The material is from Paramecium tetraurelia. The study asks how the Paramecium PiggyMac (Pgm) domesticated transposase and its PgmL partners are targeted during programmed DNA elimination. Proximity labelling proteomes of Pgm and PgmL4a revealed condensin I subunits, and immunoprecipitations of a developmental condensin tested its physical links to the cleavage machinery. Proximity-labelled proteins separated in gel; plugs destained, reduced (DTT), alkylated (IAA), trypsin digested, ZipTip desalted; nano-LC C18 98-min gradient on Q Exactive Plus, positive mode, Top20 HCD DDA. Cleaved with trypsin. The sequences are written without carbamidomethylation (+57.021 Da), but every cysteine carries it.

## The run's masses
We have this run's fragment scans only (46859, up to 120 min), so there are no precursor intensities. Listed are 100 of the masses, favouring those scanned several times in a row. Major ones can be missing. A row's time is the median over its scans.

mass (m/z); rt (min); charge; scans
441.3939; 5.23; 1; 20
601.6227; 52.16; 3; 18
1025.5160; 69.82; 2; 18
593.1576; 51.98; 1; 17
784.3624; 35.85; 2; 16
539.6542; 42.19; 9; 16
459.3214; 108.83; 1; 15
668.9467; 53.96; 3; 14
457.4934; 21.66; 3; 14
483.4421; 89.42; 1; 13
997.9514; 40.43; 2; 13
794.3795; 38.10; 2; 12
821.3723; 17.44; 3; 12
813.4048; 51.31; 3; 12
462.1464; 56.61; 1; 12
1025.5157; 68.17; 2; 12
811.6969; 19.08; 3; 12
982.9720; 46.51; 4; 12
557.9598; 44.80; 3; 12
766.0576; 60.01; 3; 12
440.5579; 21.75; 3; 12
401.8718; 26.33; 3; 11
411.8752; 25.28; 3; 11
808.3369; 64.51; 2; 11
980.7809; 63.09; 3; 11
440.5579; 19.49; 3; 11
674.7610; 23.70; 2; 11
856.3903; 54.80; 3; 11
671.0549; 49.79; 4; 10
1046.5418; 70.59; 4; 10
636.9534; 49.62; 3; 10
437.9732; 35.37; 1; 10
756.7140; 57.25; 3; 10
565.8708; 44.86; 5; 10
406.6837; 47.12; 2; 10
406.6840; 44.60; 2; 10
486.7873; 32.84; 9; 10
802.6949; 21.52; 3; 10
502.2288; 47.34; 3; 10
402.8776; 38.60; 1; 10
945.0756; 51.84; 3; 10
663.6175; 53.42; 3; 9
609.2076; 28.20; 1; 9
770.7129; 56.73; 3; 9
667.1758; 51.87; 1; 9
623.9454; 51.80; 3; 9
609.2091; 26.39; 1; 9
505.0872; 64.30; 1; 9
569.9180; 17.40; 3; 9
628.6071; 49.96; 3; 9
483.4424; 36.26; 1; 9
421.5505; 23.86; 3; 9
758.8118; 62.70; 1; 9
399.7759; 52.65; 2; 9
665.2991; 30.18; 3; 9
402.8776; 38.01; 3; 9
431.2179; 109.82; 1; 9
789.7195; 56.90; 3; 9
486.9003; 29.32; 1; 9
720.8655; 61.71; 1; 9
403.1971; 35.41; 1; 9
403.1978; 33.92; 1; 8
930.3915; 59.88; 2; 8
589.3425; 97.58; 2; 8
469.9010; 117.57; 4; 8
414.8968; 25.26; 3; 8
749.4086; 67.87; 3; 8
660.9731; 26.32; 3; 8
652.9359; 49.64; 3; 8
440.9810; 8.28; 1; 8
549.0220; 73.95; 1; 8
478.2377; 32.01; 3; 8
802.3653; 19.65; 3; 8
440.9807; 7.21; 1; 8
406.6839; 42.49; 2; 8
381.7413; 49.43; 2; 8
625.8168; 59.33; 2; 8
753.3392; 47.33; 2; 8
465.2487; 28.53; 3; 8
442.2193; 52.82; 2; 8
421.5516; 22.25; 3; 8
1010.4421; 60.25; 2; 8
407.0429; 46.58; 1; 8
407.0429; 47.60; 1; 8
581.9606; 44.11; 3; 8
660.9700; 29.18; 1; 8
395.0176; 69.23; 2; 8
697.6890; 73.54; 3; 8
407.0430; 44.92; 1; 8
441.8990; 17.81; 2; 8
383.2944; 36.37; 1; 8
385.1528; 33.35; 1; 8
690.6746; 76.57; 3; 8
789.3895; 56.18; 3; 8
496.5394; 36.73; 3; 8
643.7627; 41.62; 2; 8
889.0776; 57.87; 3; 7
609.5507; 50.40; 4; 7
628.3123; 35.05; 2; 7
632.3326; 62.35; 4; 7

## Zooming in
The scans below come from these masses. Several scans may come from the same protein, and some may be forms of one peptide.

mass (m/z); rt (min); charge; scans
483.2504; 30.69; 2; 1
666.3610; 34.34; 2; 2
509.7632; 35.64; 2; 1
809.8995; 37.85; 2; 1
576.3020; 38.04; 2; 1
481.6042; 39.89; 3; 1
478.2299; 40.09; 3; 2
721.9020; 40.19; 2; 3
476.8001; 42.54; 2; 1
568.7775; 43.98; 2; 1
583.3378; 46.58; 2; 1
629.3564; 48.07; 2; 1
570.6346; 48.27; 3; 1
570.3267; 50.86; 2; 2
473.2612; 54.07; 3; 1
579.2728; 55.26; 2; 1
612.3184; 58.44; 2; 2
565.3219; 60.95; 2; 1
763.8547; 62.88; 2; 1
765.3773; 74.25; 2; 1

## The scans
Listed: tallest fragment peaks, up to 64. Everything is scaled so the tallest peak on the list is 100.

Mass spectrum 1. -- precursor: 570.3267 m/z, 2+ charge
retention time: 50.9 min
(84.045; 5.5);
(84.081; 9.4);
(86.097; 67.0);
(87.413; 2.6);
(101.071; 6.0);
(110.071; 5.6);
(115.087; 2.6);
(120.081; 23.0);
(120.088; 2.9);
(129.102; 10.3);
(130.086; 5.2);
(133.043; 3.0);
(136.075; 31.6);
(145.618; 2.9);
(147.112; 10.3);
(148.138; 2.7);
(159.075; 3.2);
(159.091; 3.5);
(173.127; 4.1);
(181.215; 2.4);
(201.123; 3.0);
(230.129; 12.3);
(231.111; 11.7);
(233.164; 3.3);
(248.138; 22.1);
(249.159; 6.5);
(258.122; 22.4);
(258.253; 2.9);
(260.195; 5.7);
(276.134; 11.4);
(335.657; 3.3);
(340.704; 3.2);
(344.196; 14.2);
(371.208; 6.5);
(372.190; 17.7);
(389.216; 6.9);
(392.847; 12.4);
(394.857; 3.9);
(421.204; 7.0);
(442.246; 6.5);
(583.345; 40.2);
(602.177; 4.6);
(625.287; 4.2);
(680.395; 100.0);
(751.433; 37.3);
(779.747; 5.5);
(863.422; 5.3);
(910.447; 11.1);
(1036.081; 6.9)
Annotation: y1 +K = 147.11; y2 +L = 260.20; y5 +PPE = 583.35; y6 +P = 680.40; y6^2+ = 340.70; y7 +A = 751.43; b2 +QF = 276.13; b3 +I = 389.22; y1-18 = 129.10; y1-17 = 130.09; b2-18 = 258.12; b3-18 = 371.21; b3-17 = 372.19; b4-18 = 442.25; b8-17 = 863.42; a1 = 101.07; a2 = 248.14; int. PPPE = 421.20; immonium E-18 = 84.05; immonium K-17 = 84.08; immonium L/I = 86.10; immonium F = 120.08
Match: QFIAPPPELK [near certain, 99%]
Protein: Pre-mRNA-processing factor 17 (GSPATT00010403001, A0CTQ2)

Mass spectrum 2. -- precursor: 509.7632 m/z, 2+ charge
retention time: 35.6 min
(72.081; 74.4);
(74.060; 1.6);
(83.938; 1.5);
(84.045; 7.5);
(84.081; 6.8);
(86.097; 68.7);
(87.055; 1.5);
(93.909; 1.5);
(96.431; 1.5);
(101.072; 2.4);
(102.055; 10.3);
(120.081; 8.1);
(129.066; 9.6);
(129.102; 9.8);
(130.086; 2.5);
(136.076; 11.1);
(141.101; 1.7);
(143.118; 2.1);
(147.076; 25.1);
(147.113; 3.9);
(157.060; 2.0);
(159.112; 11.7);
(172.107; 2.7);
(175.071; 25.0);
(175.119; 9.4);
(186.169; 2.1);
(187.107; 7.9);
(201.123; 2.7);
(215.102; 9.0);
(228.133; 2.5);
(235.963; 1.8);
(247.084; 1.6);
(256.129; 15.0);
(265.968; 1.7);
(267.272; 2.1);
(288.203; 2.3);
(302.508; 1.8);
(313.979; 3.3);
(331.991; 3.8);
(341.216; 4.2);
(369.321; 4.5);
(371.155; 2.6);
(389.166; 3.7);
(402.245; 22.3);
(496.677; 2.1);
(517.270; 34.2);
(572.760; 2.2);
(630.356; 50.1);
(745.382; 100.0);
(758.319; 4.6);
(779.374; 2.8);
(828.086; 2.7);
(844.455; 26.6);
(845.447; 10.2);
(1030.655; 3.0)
Annotation: y1 +R = 175.12; y2 +L = 288.20; y3 +N = 402.25; y4 +D = 517.27; y5 +I = 630.36; y6 +D = 745.38; y7 +V = 844.46; b2 +SS = 175.07; b4 +VD = 389.17; b2-18 = 157.06; b3-18 = 256.13; b4-18 = 371.16; a2 = 147.08; int. SV-28 = 159.11; int. SV = 187.11; int. VD = 215.10; int. NL = 228.13; immonium V = 72.08; immonium L/I = 86.10; immonium N = 87.06
Match: SSVDIDNLR [near certain, 99%]
Protein: 40S ribosomal protein S17 (GSPATT00004094001, A0ED58)

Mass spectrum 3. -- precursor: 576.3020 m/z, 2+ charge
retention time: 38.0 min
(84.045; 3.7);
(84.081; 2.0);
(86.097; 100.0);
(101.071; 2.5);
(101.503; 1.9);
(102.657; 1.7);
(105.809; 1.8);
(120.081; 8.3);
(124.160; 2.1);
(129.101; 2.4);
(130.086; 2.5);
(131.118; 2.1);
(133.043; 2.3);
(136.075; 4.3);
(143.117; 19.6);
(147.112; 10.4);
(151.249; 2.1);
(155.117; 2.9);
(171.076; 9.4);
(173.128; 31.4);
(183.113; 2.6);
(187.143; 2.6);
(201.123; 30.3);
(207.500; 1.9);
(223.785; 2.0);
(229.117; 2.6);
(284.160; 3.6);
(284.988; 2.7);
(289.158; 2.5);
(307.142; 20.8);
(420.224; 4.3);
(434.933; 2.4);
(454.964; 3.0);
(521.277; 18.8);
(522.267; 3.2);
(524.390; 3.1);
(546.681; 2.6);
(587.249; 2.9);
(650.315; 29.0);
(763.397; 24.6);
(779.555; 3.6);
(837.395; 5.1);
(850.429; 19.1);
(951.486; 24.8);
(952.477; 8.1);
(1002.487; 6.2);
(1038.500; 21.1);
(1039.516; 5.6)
Annotation: y1 +K = 147.11; y2 +C = 307.14; y3 +L = 420.22; y4 +T = 521.28; y5 +E = 650.32; y6 +I = 763.40; y7 +S = 850.43; y8 +T = 951.49; y9 +S = 1038.50; b2 +IS = 201.12; y1-18 = 129.10; y1-17 = 130.09; b2-18 = 183.11; b3-18 = 284.16; a2 = 173.13; immonium E-18 = 84.05; immonium K-17 = 84.08; immonium L/I = 86.10; immonium C(cam) = 133.04
Match: ISTSIETLCK [near certain, 99%]
Protein: Casein kinase I (GSPATT00037129001, A0CC28)

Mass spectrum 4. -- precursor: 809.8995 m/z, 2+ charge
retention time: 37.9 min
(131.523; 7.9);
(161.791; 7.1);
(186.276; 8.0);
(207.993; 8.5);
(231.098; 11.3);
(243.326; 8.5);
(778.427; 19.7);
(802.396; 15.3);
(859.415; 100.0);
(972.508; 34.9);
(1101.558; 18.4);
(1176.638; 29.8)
Annotation: y7 = 802.40; y8 +G = 859.42; y9 +L = 972.51; y10 +E = 1101.56; int. TE = 231.10
Match: TSTEVELGPDQTSVR [very likely, 90%]
Protein: HTH La-type RNA-binding domain-containing protein (GSPATT00020048001, A0DTK0)

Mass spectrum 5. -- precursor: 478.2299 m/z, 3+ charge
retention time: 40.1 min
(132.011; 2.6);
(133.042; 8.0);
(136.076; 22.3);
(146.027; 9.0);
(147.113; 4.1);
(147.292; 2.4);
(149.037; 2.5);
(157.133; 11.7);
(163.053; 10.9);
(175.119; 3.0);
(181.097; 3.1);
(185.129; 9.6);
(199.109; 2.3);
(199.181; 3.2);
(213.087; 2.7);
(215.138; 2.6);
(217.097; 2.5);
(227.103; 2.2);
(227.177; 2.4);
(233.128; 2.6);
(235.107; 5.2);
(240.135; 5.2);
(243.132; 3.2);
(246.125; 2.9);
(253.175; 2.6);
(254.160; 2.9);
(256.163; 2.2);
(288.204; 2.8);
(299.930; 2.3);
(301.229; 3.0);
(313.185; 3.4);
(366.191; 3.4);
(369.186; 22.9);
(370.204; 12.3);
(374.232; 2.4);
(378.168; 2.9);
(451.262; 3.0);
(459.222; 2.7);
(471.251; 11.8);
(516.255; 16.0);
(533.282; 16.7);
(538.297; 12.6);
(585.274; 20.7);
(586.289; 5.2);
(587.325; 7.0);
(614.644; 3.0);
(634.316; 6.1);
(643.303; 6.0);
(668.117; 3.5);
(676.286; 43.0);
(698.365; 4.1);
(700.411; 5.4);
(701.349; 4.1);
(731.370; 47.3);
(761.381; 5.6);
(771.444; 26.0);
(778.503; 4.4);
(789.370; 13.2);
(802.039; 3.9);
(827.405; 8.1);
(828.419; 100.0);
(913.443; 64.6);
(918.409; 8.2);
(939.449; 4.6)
Annotation: y1 +R = 175.12; y2 +L = 288.20; y3 +Y = 451.26; y4 +S = 538.30; y5 +Y = 701.35; y7 +PD = 913.44; y10^2+ +DEK = 643.30; a2 = 235.11; immonium Y = 136.08
Match: FDEKPDYSYLR [near certain, 99%]
Protein: Casein kinase I (GSPATT00037129001, A0CC28)

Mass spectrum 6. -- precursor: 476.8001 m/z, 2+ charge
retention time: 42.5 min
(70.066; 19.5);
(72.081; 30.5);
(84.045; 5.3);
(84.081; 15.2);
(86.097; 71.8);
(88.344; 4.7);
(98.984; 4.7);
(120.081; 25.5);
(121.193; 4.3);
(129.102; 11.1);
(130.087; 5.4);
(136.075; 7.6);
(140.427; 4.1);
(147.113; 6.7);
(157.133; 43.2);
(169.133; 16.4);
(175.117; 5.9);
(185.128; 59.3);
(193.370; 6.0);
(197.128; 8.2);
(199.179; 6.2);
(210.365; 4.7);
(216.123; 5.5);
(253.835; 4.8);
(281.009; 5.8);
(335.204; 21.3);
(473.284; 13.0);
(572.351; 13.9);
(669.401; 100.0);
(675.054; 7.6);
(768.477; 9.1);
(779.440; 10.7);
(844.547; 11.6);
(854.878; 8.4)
Annotation: y1 +R = 175.12; y4 +IQG = 473.28; y5 +V = 572.35; y6 +P = 669.40; y6^2+ = 335.20; y7 +V = 768.48; b2 +AI = 185.13; a2 = 157.13; int. VP-28 = 169.13; int. VP = 197.13; immonium P = 70.07; immonium V = 72.08; immonium Q-17 = 84.05; immonium L/I = 86.10
Match: AIVPVIQGR [near certain, 99%]
Protein: RNA helicase (GSPATT00029794001, A0BKU6)

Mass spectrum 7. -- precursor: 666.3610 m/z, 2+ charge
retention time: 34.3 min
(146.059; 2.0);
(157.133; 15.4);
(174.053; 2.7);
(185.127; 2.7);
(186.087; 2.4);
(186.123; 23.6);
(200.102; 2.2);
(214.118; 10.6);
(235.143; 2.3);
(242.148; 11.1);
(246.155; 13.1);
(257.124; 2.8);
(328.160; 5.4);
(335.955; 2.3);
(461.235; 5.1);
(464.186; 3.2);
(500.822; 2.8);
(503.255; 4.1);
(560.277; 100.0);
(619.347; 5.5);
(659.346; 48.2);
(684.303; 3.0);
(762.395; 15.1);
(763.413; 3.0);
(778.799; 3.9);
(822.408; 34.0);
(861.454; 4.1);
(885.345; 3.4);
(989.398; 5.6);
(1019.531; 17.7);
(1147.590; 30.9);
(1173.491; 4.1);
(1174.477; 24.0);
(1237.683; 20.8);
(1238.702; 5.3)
Annotation: y4 = 461.24; y7 +STI = 762.40; y10 +GTV = 1019.53; y12 +GA = 1147.59; b2 +AI = 185.13; b3 +G = 242.15; a2 = 157.13; int. GAG = 186.09
Match: AIGAGTVSTIGEQK [very likely, 90%]
Protein: Rhodanese domain-containing protein (GSPATT00019550001, A0DS29)

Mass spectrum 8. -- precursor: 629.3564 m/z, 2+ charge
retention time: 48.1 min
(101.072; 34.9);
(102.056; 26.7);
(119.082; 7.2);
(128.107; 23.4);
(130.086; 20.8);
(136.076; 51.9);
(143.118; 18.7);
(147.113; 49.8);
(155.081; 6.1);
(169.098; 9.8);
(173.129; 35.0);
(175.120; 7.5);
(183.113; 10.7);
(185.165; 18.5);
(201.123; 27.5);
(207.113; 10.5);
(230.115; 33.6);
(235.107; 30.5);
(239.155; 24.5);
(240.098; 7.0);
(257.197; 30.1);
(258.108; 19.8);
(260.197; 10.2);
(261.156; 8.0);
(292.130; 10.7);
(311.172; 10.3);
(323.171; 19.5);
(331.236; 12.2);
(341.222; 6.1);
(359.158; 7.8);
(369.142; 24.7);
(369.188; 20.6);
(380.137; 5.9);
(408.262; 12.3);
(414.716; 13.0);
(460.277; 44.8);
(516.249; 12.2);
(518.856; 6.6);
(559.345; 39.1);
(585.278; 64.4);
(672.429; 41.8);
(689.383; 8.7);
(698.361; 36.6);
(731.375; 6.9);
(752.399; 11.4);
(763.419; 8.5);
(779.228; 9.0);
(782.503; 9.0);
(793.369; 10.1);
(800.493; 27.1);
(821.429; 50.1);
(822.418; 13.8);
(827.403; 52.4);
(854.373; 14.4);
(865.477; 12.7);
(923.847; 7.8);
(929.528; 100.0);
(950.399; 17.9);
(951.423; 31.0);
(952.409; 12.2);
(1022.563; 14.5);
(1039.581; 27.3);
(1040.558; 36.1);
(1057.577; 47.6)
Annotation: y1 +K = 147.11; y2 +I = 260.20; y3 +A = 331.24; y4 +E = 460.28; y5 +V = 559.35; y6 +L = 672.43; y7 +Q = 800.49; y8 +E = 929.53; y9 +Q = 1057.58; b2 +VT = 201.12; y1-17 = 130.09; y9-18 = 1039.58; y9-17 = 1040.56; b2-18 = 183.11; b3-18 = 311.17; a2 = 173.13; int. TQE = 359.16; immonium Q = 101.07; immonium E = 102.06
Match: VTQEQLVEAIK [near certain, 99%]
Protein: HTH La-type RNA-binding domain-containing protein (GSPATT00020048001, A0DTK0)

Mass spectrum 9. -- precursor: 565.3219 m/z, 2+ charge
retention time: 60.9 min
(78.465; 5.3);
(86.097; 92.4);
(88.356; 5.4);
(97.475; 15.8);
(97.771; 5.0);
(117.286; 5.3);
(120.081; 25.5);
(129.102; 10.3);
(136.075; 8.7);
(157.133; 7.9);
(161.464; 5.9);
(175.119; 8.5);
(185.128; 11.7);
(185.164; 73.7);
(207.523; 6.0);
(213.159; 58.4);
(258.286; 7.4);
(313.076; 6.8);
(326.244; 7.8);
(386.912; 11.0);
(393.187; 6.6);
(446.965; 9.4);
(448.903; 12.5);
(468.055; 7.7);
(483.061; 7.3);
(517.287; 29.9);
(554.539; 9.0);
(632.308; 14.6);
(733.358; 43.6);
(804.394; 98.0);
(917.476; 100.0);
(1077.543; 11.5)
Annotation: y1 +R = 175.12; y4 +VWG = 517.29; y5 +D = 632.31; y6 +T = 733.36; y7 +A = 804.39; y8 +I = 917.48; b2 +VL = 213.16; b3 +I = 326.24; a2 = 185.16; int. IA-28 = 157.13; int. IA = 185.13; immonium L/I = 86.10
Match: VLIATDVWGR [near certain, 99%]
Protein: RNA helicase (GSPATT00029794001, A0BKU6)

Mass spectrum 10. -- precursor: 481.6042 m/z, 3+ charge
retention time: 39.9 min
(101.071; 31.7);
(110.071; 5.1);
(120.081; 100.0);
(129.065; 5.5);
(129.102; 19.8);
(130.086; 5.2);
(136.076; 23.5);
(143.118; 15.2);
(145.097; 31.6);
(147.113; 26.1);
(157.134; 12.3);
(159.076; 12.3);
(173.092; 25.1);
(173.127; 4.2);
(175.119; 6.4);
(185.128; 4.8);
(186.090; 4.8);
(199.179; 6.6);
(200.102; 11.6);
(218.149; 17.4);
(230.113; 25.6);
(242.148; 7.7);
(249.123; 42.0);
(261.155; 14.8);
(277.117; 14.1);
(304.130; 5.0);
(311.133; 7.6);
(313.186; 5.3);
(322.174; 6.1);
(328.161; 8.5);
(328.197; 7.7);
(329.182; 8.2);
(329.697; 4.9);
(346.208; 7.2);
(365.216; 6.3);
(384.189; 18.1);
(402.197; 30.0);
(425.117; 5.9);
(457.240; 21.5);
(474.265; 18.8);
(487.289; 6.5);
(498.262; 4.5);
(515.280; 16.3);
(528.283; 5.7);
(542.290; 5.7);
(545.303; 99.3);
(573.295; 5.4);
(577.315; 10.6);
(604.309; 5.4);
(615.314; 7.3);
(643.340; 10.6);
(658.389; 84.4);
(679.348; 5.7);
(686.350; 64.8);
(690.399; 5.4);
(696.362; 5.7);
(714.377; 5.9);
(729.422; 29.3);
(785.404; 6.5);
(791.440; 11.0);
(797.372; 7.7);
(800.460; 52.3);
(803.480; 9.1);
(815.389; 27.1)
Annotation: y1 +K = 147.11; y2 +A = 218.15; y3 +Q = 346.21; y4 +Q = 474.27; y5 +A = 545.30; y6 +L = 658.39; y6^2+ = 329.70; y7 +A = 729.42; y7^2+ = 365.22; y8 +A = 800.46; b2 +TA = 173.09; b4 +TQ = 402.20; b5 +I = 515.28; b6 +Q = 643.34; b7 +A = 714.38; y1-18 = 129.10; y1-17 = 130.09; y3-18 = 328.20; y3-17 = 329.18; y4-17 = 457.24; b4-18 = 384.19; b7-18 = 696.36; a2 = 145.10; a5 = 487.29; int. AL-28 = 157.13; int. AL = 185.13; int. QA = 200.10; int. TQ = 230.11; int. QI = 242.15; int. IQA = 313.19; int. AQQ = 328.16; immonium Q = 101.07
Match: TATQIQAALAQQAK [near certain, 99%]
Protein: Uncharacterized protein (GSPATT00027406001, A0EID6)
Further peaks fit a co-eluting peptide: FEASYFAK (2+, m/z 481.73): b2 = 277.12; y4 = 528.28; y5 = 615.31; y6 = 686.35; y7 = 815.39

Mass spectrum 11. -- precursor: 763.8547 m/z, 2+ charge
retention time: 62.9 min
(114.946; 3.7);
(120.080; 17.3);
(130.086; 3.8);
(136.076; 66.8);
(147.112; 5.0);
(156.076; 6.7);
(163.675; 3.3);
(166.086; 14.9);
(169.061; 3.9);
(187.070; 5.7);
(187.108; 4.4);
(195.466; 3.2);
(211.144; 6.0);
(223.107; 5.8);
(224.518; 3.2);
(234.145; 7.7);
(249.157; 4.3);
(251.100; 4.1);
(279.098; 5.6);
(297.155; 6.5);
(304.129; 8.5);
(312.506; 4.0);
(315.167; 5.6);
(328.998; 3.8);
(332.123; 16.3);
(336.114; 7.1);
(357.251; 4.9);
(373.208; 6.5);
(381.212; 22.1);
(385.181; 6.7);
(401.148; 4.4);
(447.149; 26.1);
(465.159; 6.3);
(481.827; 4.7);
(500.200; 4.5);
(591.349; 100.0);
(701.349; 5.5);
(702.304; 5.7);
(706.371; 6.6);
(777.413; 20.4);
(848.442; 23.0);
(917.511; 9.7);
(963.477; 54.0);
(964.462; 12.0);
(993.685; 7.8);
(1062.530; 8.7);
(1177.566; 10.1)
Annotation: y1 +K = 147.11; y2 +S = 234.15; y3 +F = 381.21; y5 +PL = 591.35; y6 +D = 706.37; y7 +A = 777.41; y8 +A = 848.44; y9 +D = 963.48; y10 +V = 1062.53; y11 +D = 1177.57; b2 +EG = 187.07; b4 +YD = 465.16; y1-17 = 130.09; b2-18 = 169.06; b3-18 = 332.12; b4-18 = 447.15; int. PL = 211.14; int. YD-28 = 251.10; int. YD = 279.10; immonium F = 120.08; immonium Y = 136.08
Match: EGYDVDAADPLFSK [near certain, 99%]
Protein: Pre-mRNA-processing factor 17 (GSPATT00010403001, A0CTQ2)

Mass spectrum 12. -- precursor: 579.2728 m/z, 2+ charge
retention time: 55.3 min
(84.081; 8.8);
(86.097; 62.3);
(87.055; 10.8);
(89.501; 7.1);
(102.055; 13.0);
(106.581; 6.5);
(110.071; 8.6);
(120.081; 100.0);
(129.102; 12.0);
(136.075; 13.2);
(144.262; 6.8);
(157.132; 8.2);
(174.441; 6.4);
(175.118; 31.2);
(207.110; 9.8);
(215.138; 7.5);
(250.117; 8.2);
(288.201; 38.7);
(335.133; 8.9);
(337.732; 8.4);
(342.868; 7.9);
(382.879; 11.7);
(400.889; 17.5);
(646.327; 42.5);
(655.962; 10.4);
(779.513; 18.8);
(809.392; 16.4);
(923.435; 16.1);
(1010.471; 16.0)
Annotation: y1 +R = 175.12; y2 +L = 288.20; y5 +GWD = 646.33; y6 +Y = 809.39; y7 +N = 923.44; y8 +S = 1010.47; a2 = 207.11; int. NYG = 335.13; immonium L/I = 86.10; immonium N = 87.06; immonium F = 120.08; immonium Y = 136.08
Match: FSNYGWDLR [near certain, 99%]
Protein: Cytochrome c domain-containing protein (GSPATT00024468001, A0E8X0)

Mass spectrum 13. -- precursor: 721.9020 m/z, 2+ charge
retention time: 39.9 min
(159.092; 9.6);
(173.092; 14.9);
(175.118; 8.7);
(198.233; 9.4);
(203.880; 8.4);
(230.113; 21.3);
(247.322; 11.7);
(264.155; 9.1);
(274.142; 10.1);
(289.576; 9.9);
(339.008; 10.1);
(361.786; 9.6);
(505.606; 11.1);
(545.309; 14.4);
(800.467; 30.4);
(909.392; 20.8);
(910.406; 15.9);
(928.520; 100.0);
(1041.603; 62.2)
The same neutral mass as scan 10, in a different charge state and at about the same time. Recurring here: that scan's b2, y5 and y8.
Annotation: y5 = 545.31; y8 +AAL = 800.47; y9 +Q = 928.52; y10 +I = 1041.60; b2 +TA = 173.09; b3 +T = 274.14; int. TQ = 230.11
Match: TATQIQAALAQQAK [very likely, 90%]
Protein: Uncharacterized protein (GSPATT00027406001, A0EID6)

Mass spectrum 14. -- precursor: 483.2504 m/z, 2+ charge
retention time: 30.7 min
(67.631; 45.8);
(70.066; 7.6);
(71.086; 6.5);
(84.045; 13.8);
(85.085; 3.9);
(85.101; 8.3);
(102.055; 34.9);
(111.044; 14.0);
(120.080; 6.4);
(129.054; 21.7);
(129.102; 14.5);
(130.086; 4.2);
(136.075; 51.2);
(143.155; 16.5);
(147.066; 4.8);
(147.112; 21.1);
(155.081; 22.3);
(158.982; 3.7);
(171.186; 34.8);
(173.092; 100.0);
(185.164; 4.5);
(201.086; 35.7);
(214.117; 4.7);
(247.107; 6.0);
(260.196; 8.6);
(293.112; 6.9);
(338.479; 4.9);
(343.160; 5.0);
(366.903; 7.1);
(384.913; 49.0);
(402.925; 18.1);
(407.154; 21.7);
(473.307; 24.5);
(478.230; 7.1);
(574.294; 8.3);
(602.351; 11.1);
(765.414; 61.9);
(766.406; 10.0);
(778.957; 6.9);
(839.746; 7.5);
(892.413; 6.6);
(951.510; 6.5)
Annotation: y1 +K = 147.11; y2 +L = 260.20; y4 +NV = 473.31; y5 +E = 602.35; y6 +Y = 765.41; b2 +AE = 201.09; y1-18 = 129.10; y1-17 = 130.09; a2 = 173.09; int. NV = 214.12; int. EY = 293.11; int. ENV = 343.16; int. YEN = 407.15; immonium E-18 = 84.05; immonium E = 102.06; immonium Y = 136.08
Match: AEYENVLK [near certain, 98%]
Protein: Uncharacterized protein (GSPATT00027406001, A0EID6)

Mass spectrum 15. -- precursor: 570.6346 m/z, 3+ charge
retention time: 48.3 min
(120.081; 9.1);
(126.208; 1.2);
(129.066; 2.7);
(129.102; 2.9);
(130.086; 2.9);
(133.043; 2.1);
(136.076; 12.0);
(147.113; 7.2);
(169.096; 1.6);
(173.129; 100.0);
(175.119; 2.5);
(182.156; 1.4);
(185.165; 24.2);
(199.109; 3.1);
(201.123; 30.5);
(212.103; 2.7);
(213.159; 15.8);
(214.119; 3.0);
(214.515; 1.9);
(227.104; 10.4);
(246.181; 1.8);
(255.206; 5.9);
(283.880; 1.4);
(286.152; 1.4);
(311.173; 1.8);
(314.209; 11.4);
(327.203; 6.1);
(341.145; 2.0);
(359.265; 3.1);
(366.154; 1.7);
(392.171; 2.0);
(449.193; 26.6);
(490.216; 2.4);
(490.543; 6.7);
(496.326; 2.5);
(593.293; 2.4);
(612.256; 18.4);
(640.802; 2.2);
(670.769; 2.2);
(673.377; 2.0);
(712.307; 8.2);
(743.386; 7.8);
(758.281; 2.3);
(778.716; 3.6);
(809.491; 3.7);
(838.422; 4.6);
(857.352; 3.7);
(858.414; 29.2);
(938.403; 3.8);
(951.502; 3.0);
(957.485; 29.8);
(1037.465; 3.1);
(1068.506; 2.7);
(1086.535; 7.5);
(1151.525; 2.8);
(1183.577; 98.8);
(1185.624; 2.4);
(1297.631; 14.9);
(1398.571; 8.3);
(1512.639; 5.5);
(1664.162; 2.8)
Annotation: y1 +K = 147.11; y2 +V = 246.18; y3 +L = 359.27; y4 +H = 496.33; y6 +CS = 743.39; y7 +D = 858.41; y8 +V = 957.49; y9 +E = 1086.54; y10 +P = 1183.58; y11 +N = 1297.63; b2 +SI = 201.12; b3 +L = 314.21; y1-18 = 129.10; y1-17 = 130.09; y9-18 = 1068.51; y11-17^2+ = 640.80; a2 = 173.13; int. LV-28 = 185.17; int. PE-28 = 199.11; int. NP = 212.10; int. LV = 213.16; int. VN = 214.12; int. PE = 227.10; int. VNP = 311.17; int. LVN = 327.20; int. NPE = 341.15; immonium C(cam) = 133.04
Match: SILVNPEVDCSHLVK [near certain, 99%]
Protein: Pre-mRNA-processing factor 17 (GSPATT00010403001, A0CTQ2)

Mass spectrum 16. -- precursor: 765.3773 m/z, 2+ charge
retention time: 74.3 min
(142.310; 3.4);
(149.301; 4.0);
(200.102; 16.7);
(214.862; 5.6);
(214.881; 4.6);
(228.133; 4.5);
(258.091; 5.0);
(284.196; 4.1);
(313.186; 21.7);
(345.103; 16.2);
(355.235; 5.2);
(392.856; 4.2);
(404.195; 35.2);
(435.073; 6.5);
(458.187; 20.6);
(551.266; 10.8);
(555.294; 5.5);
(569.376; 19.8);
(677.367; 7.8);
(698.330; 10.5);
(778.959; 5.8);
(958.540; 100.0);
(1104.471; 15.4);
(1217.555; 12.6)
Annotation: y3 +PCK = 404.20; y4 +F = 551.27; y5 +F = 698.33; y9 = 1104.47; y10 +I = 1217.56; b3 +AAG = 200.10; b4 +L = 313.19; int. GLI = 284.20; int. AGLI = 355.24
Match: AAGLIGDAYFFPCK [very likely, 90%]
Protein: Lysozyme (GSPATT00008888001, A0CNS9)

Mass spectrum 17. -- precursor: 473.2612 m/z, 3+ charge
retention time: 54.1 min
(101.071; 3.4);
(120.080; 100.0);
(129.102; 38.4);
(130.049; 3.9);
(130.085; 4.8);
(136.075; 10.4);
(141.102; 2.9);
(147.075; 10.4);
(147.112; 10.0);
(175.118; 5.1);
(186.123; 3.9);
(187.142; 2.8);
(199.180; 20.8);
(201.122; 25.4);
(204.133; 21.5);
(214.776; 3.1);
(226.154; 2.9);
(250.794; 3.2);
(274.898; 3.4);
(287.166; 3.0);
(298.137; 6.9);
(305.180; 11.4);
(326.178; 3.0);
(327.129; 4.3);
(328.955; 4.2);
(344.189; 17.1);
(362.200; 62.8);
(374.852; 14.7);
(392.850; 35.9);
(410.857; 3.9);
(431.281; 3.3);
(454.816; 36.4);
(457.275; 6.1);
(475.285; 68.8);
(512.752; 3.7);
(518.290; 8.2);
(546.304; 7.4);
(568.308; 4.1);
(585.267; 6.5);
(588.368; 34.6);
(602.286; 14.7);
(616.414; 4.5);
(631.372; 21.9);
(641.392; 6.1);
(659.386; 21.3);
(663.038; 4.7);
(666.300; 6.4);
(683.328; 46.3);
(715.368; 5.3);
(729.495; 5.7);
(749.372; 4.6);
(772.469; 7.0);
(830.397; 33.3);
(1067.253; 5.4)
Annotation: y1 +K = 147.11; y2 +G = 204.13; y3 +T = 305.18; y4 +G = 362.20; y5 +I = 475.29; y6 +L = 588.37; b6 = 683.33; b7 +F = 830.40; y1-18 = 129.10; y1-17 = 130.09; y2-18 = 186.12; y3-18 = 287.17; y4-18 = 344.19; y5-18 = 457.28; b6-17 = 666.30; a2 = 201.12; int. KP = 226.15; int. PDN = 327.13; immonium F = 120.08
Match: DIKPDNFLIGTGK [near certain, 99%]
Protein: Casein kinase I (GSPATT00037129001, A0CC28)

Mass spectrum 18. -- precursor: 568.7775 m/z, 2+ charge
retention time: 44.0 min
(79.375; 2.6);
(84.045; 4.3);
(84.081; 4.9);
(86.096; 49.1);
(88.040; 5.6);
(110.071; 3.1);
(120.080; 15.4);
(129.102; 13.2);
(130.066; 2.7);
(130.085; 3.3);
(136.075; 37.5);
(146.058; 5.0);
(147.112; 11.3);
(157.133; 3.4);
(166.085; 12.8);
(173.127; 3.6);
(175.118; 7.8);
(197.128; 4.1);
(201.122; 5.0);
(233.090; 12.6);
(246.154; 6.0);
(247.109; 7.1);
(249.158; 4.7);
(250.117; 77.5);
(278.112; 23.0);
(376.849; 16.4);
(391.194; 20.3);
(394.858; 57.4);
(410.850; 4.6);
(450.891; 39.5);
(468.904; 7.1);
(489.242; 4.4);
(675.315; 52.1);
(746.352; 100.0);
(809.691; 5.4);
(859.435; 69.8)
Annotation: y1 +R = 175.12; y2 +A = 246.15; y4 +NE = 489.24; y5 +W = 675.32; y6 +A = 746.35; y7 +L = 859.44; b2 +NY = 278.11; b3 +L = 391.19; a2 = 250.12; immonium E-18 = 84.05; immonium L/I = 86.10; immonium Y = 136.08
Match: NYLAWNEAR [near certain, 99%]
Protein: Uncharacterized protein (GSPATT00027406001, A0EID6)

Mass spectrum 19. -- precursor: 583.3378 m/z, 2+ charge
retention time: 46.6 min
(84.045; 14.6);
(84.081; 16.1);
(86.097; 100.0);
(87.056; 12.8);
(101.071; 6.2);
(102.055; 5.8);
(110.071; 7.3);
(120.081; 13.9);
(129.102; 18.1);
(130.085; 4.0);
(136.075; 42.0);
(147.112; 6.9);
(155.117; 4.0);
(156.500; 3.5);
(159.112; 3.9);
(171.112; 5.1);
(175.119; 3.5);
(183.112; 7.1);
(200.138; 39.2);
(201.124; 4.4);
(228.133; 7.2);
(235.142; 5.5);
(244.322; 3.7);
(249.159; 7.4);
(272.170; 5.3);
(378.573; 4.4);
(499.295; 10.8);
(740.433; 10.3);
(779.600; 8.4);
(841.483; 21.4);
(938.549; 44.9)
Annotation: y1 +R = 175.12; y2 +P = 272.17; y4 +LN = 499.30; y6 +QI = 740.43; y7 +T = 841.48; b2 +NI = 228.13; a1 = 87.06; a2 = 200.14; immonium Q-17 = 84.05; immonium L/I = 86.10; immonium Q = 101.07
Match: NIPTQILNPR [near certain, 99%]
Protein: phosphoenolpyruvate carboxykinase (ATP) (GSPATT00015362001, A0DBP8)

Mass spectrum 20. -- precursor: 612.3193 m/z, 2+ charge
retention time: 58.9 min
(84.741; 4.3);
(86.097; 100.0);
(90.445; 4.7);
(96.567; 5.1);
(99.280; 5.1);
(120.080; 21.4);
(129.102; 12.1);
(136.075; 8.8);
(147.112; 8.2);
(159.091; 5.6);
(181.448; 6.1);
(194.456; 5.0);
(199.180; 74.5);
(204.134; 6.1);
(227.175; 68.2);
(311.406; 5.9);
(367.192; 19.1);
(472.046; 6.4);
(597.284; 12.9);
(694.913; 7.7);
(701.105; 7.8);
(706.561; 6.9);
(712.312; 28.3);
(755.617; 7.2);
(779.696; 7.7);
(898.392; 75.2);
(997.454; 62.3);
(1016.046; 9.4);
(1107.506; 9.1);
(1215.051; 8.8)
Annotation: y1 +K = 147.11; y2 +G = 204.13; y3 +Y = 367.19; y5 +TE = 597.28; y6 +D = 712.31; y7 +W = 898.39; y8 +V = 997.45; b2 +IL = 227.18; y1-18 = 129.10; a2 = 199.18; immonium L/I = 86.10; immonium Y = 136.08; immonium W = 159.09
Match: ILVWDTEYGK [near certain, 99%]
Protein: Pre-mRNA-processing factor 17 (GSPATT00010403001, A0CTQ2)

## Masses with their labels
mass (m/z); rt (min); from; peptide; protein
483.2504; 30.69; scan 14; AEYENVLK; Uncharacterized protein (A0EID6)
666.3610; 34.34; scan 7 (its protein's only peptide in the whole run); AIGAGTVSTIGEQK; Rhodanese domain-containing protein (A0DS29) (rests on one peptide)
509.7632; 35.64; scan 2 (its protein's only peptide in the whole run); SSVDIDNLR; 40S ribosomal protein S17 (A0ED58) (rests on one peptide)
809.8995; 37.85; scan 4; TSTEVELGPDQTSVR; HTH La-type RNA-binding domain-containing protein (A0DTK0)
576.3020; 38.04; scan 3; ISTSIETLCK; Casein kinase I (A0CC28)
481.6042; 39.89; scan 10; TATQIQAALAQQAK; Uncharacterized protein (A0EID6)
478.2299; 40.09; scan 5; FDEKPDYSYLR; Casein kinase I (A0CC28)
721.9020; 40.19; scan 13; TATQIQAALAQQAK; Uncharacterized protein (A0EID6)
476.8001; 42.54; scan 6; AIVPVIQGR; RNA helicase (A0BKU6)
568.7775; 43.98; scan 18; NYLAWNEAR; Uncharacterized protein (A0EID6)
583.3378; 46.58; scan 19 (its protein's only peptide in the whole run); NIPTQILNPR; phosphoenolpyruvate carboxykinase (ATP) (A0DBP8) (rests on one peptide)
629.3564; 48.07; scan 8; VTQEQLVEAIK; HTH La-type RNA-binding domain-containing protein (A0DTK0)
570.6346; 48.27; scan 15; SILVNPEVDCSHLVK; Pre-mRNA-processing factor 17 (A0CTQ2)
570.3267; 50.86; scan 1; QFIAPPPELK; Pre-mRNA-processing factor 17 (A0CTQ2)
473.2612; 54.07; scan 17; DIKPDNFLIGTGK; Casein kinase I (A0CC28)
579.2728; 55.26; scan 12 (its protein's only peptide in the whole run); FSNYGWDLR; Cytochrome c domain-containing protein (A0E8X0) (rests on one peptide)
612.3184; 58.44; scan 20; ILVWDTEYGK; Pre-mRNA-processing factor 17 (A0CTQ2)
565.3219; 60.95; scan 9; VLIATDVWGR; RNA helicase (A0BKU6)
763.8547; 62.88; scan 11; EGYDVDAADPLFSK; Pre-mRNA-processing factor 17 (A0CTQ2)
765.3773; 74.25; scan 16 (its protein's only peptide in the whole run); AAGLIGDAYFFPCK; Lysozyme (A0CNS9) (rests on one peptide)

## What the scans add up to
- Scans 1, 11, 15 and 20: 4 peptides of Pre-mRNA-processing factor 17 (GSPATT00010403001, A0CTQ2). These scans cover residues 19-33, 110-123, 219-228 and 316-325 of its 540 residues.
- Scans 3, 5 and 17: 3 peptides of Casein kinase I (GSPATT00037129001, A0CC28). These scans cover residues 133-145, 237-246 and 264-274 of its 326 residues.
- Scans 4 and 8: 2 peptides of HTH La-type RNA-binding domain-containing protein (GSPATT00020048001, A0DTK0). These scans cover residues 53-78 of its 351 residues.
- Scans 6 and 9: 2 peptides of RNA helicase (GSPATT00029794001, A0BKU6). These scans cover residues 52-60 and 314-323 of its 395 residues.
- Scans 10, 13, 14 and 18: 3 peptides of Uncharacterized protein (GSPATT00027406001, A0EID6). These scans cover residues 97-104, 108-116 and 278-291 of its 348 residues.